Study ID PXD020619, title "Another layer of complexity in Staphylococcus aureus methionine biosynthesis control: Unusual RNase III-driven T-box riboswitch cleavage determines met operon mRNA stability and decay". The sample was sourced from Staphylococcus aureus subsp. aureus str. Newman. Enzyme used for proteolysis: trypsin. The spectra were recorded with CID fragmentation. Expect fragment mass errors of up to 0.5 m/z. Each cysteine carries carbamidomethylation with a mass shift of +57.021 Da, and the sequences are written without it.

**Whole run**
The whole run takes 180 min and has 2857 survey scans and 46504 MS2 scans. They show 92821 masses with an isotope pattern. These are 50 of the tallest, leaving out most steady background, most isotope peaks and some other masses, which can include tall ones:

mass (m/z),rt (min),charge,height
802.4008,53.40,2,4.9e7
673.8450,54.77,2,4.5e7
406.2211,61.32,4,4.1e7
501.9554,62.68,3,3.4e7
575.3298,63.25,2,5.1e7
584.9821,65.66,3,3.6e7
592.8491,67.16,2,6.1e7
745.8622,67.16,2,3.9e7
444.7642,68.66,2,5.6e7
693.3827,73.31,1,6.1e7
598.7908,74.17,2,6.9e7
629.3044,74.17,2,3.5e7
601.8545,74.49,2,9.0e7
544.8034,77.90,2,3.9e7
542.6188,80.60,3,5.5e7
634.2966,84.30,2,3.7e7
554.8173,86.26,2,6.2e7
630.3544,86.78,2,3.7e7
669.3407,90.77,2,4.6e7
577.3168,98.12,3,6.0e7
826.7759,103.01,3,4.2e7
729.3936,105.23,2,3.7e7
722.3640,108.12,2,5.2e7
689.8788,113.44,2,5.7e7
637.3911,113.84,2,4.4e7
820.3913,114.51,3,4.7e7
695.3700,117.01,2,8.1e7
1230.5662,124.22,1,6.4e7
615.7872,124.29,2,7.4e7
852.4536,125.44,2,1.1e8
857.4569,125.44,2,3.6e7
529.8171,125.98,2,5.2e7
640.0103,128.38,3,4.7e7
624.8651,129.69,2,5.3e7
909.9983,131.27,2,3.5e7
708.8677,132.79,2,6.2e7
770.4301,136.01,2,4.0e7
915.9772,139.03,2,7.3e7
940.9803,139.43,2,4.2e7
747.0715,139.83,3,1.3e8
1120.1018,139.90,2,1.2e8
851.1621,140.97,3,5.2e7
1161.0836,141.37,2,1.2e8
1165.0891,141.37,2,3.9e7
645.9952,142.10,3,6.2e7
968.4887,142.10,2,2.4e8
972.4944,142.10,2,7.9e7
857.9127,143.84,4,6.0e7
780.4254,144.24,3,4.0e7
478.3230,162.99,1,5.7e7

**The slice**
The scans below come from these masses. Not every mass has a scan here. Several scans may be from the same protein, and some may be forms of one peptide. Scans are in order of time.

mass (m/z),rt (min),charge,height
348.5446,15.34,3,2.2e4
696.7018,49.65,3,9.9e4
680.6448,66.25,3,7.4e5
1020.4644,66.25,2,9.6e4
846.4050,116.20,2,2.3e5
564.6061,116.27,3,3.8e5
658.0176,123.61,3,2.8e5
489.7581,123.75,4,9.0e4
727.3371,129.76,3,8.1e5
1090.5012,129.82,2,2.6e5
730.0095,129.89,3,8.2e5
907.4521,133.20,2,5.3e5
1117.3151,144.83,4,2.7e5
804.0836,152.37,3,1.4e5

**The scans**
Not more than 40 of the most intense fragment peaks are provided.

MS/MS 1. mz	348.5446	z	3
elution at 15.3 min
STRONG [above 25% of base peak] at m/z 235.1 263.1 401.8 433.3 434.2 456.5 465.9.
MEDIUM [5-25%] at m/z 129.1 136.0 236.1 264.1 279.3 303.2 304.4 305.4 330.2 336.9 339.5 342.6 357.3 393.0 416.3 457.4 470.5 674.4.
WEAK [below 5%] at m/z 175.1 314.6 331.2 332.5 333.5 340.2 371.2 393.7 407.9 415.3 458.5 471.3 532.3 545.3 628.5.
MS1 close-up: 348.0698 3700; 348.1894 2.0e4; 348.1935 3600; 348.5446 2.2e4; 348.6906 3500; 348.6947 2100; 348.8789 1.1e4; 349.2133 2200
Annotated peaks: 175.1 (y1); 303.2 (y2); 416.3 (y3); 545.3 (y4); 674.4 (y5); 401.8 (y6^2); 465.9 (y7^2); 628.5 (b5); 371.2 (b6^2)
ID: LKKEEIQR
Probability correct: 99%

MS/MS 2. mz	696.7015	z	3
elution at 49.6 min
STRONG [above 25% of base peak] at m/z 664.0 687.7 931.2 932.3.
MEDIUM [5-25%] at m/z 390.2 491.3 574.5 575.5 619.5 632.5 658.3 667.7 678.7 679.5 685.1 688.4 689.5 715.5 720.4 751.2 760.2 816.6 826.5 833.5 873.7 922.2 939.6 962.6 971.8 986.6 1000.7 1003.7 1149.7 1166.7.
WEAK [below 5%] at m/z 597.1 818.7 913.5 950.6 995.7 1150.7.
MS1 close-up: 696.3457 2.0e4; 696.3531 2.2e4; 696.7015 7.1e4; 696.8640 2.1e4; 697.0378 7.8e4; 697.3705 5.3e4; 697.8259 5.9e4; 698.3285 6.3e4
Annotated peaks: 491.3 (y4); 720.4 (y6); 833.5 (y7); 1149.7 (y10); 575.5 (y10^2); 760.2 (y13^2); 816.6 (y14^2); 873.7 (y15^2); 931.2 (y16^2); 664.0 (y17^3); 826.5 (b7); 939.6 (b8); 685.1 (b12^2); 971.8 (b17^2); 619.5 (b11-H2O^2); 962.6 (b17-H2O^2); 1150.7 (y10 13C)
ID: VKDNLQQISTQINDKSEK
Probability correct: 99%

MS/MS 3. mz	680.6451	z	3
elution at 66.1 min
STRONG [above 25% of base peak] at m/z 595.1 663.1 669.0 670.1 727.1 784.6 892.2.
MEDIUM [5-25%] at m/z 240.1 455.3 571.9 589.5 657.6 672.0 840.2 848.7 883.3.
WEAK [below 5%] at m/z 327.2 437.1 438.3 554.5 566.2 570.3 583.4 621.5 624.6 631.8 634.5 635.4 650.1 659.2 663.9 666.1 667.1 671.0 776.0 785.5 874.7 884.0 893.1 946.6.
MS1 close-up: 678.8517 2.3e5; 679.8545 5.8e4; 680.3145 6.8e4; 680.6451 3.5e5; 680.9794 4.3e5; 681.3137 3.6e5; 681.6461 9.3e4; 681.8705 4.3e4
Annotated peaks: 571.9 (y9^2); 621.5 (y10^2); 727.1 (y12^2); 784.6 (y13^2); 848.7 (y14^2); 892.2 (y15^2); 595.1 (y15^3); 240.1 (b2-H2O); 570.3 (b5-H2O); 883.3 (y15-H2O^2 or y15-NH3^2)
ID: EQSQDNPVYYAQYAHAR
Probability correct: 90%

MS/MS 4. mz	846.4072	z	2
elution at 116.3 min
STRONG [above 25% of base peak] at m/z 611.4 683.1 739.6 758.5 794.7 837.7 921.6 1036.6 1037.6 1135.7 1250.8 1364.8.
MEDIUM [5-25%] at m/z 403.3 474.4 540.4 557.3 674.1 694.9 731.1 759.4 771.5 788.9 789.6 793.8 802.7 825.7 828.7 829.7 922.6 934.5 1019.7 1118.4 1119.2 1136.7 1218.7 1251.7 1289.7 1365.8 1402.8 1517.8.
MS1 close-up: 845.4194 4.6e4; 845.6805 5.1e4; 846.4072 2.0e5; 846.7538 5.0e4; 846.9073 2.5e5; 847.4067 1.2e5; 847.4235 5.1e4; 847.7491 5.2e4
Annotated peaks: 403.3 (y3); 474.4 (y4); 611.4 (y5); 758.5 (y6); 921.6 (y7); 1036.6 (y8); 1135.7 (y9); 1250.8 (y10); 1364.8 (y11); 683.1 (y11^2); 739.6 (y12^2); 788.9 (y13^2); 557.3 (b5); 771.5 (b7); 934.5 (b8); 1218.7 (b10); 1289.7 (b11); 1402.8 (b12); 1517.8 (b13); 674.1 (y11-H2O^2); 540.4 (b5-NH3); 837.7 (precursor-H2O^2); 759.4 (y6 13C); 922.6 (y7 13C); 1037.6 (y8 13C); 1136.7 (y9 13C); 1251.7 (y10 13C); 1365.8 (y11 13C)
ID: DVINDVDYFHALDR
Probability correct: 99%

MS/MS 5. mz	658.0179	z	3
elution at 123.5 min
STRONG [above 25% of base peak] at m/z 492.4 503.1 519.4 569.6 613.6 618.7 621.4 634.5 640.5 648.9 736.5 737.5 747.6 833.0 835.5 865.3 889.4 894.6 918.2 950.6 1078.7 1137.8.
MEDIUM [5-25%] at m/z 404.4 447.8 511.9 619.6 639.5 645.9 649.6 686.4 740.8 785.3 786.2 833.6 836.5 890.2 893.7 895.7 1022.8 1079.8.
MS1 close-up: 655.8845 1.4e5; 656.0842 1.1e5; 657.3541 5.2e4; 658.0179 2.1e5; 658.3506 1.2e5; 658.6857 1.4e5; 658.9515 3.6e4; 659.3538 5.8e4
Annotated peaks: 404.4 (y3); 519.4 (y4); 634.5 (y5); 747.6 (y6); 894.6 (y7); 447.8 (y7^2); 1022.8 (y8); 511.9 (y8^2); 1137.8 (y9); 569.6 (y9^2); 618.7 (y10^2); 833.0 (y14^2); 889.4 (y15^2); 918.2 (y16^2); 492.4 (b5); 621.4 (b6); 736.5 (b7); 835.5 (b8); 950.6 (b9); 1078.7 (b10); 613.6 (b11^2); 785.3 (b14^2); 737.5 (b7 13C); 836.5 (b8 13C); 895.7 (y7 13C); 1079.8 (b10 13C)
ID: HGIALEDVDQFIDDLK[+8.0142]K[+8.0142]
Probability correct: 99%

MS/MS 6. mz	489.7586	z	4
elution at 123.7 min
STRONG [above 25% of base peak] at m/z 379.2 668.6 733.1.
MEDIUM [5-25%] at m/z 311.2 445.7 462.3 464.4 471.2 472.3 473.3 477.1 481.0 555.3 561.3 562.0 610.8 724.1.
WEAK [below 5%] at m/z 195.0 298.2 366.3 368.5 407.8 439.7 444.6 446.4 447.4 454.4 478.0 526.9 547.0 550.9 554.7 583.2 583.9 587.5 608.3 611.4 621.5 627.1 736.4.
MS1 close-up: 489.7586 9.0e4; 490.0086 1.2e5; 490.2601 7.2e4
Against scan 5, the neutral mass is about 16.03 Da lighter. Shared peaks include that scan's b6 and b7. Shifted by that mass, divided by the ion's charge: that scan's y9^2 to 561.3, y10^2 to 610.8.
Annotated peaks: 561.3 (y9^2); 610.8 (y10^2); 668.6 (y11^2); 733.1 (y12^2); 195.0 (b2); 379.2 (b4); 621.5 (b6); 736.4 (b7); 724.1 (y12-H2O^2)
ID: HGIALEDVDQFIDDLKK
Probability correct: 99%

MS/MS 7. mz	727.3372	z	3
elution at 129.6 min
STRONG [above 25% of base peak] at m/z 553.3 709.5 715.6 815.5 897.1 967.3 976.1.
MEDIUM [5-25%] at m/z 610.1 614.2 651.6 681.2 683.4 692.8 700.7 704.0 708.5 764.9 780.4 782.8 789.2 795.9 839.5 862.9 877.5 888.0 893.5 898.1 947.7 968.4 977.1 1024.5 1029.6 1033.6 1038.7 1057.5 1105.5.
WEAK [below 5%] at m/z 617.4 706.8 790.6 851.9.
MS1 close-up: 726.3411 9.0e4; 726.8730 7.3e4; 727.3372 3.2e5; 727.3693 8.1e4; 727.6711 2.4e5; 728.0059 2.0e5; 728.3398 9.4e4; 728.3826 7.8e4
Annotated peaks: 709.5 (y5); 780.4 (y6); 893.5 (y7); 1105.5 (y9); 553.3 (y9^2); 610.1 (y10^2); 683.4 (y11^2); 764.9 (y12^2); 897.1 (y14^2); 947.7 (y15^2); 976.1 (y16^2); 1033.6 (y17^2); 967.3 (y16-H2O^2); 1057.5 (b9-H2O); 815.5 (b7 or y13^2)
ID: NDGTYTYFLPDIAYHFDK
Probability correct: 99%

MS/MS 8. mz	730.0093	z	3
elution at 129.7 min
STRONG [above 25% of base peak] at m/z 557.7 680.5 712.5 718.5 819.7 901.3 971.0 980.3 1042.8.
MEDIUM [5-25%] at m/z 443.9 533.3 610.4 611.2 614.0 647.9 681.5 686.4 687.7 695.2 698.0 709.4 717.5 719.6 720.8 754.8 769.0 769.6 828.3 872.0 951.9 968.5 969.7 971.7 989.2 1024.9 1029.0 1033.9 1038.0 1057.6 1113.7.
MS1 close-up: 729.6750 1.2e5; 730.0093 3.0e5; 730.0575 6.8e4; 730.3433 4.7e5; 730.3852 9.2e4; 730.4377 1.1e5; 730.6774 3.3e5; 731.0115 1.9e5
Against scan 7, the neutral mass is about 8.02 Da heavier. Shifted by that mass, divided by the ion's charge: that scan's y5 to 717.5, y9 to 1113.7, y9^2 to 557.7, y10^2 to 614.0, y11^2 to 687.7.
Annotated peaks: 717.5 (y5); 1113.7 (y9); 557.7 (y9^2); 614.0 (y10^2); 687.7 (y11^2); 769.0 (y12^2); 819.7 (y13^2); 980.3 (y16^2); 1038.0 (y17^2); 971.0 (y16-H2O^2); 533.3 (b5-H2O); 901.3 (y14^2 or y7)
ID: NDGTYTYFLPDIAYHFDK[+8.0142]
Probability correct: 99%

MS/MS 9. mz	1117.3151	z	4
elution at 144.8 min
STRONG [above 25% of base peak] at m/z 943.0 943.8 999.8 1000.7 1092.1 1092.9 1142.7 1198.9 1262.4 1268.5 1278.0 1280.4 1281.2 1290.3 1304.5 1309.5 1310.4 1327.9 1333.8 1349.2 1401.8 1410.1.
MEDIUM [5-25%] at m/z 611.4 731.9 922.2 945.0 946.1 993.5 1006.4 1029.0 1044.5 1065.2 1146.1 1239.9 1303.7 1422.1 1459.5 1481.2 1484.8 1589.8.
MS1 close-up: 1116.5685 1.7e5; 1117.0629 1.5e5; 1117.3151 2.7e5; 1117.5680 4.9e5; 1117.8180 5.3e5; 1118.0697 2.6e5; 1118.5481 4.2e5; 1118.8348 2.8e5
Annotated peaks: 943.0 (y17^2); 999.8 (y18^2); 1198.9 (y22^2); 1280.4 (y23^2); 1065.2 (y28^3); 1290.3 (y34^3); 1309.5 (y35^3)
ID: QIDIAGPGFINFYLDNQYLTAIIPEAIEKGDQFGHVNESK selected as M+1
Probability correct: 55%

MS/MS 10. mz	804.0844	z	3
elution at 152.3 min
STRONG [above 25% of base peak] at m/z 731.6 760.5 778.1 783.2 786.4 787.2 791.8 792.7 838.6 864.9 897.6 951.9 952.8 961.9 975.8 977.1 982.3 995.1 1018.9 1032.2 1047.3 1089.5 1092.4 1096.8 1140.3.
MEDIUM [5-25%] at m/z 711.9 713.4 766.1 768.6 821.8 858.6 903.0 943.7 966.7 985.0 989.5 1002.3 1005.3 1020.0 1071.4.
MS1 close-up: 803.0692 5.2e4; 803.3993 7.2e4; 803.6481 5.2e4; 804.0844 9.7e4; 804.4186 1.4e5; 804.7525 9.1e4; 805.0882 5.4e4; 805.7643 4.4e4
Annotated peaks: -
ID: not identified

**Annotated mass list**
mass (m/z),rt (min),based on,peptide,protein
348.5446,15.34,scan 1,LKKEEIQR,Pyridoxal phosphate homeostasis protein (A0A0H3K8A7)
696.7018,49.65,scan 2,VKDNLQQISTQINDKSEK,Pyridoxal phosphate homeostasis protein (A0A0H3K8A7)
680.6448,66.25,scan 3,EQSQDNPVYYAQYAHAR,argS
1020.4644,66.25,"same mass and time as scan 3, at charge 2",EQSQDNPVYYAQYAHAR,argS
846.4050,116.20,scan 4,DVINDVDYFHALDR,Pyridoxal phosphate homeostasis protein (A0A0H3K8A7)
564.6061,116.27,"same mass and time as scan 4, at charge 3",DVINDVDYFHALDR,Pyridoxal phosphate homeostasis protein (A0A0H3K8A7)
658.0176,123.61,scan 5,HGIALEDVDQFIDDLK[+8.0142]K[+8.0142],Pyridoxal phosphate homeostasis protein (A0A0H3K8A7)
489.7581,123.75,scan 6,HGIALEDVDQFIDDLKK,Pyridoxal phosphate homeostasis protein (A0A0H3K8A7)
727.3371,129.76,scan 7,NDGTYTYFLPDIAYHFDK,argS
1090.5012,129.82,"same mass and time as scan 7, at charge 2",NDGTYTYFLPDIAYHFDK,argS
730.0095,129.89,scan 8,NDGTYTYFLPDIAYHFDK[+8.0142],argS
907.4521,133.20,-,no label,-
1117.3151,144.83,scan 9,QIDIAGPGFINFYLDNQYLTAIIPEAIEKGDQFGHVNESK selected as M+1 (uncertain),"argS, if the peptide is right"
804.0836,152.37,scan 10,no label,-

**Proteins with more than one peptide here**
- Scans 1, 2, 4, 5 and 6: 4 peptides of Pyridoxal phosphate homeostasis protein (NWMN_1098, A0A0H3K8A7). These scans cover residues 3-20, 86-99, 129-145 and 176-183 of its 224 residues.
- Scans 3, 7 and 8: 2 peptides of Arginine--tRNA ligase (argS, A6QER9). These scans cover residues 308-325 and 425-441 of its 553 residues. Scan 9 may belong here too.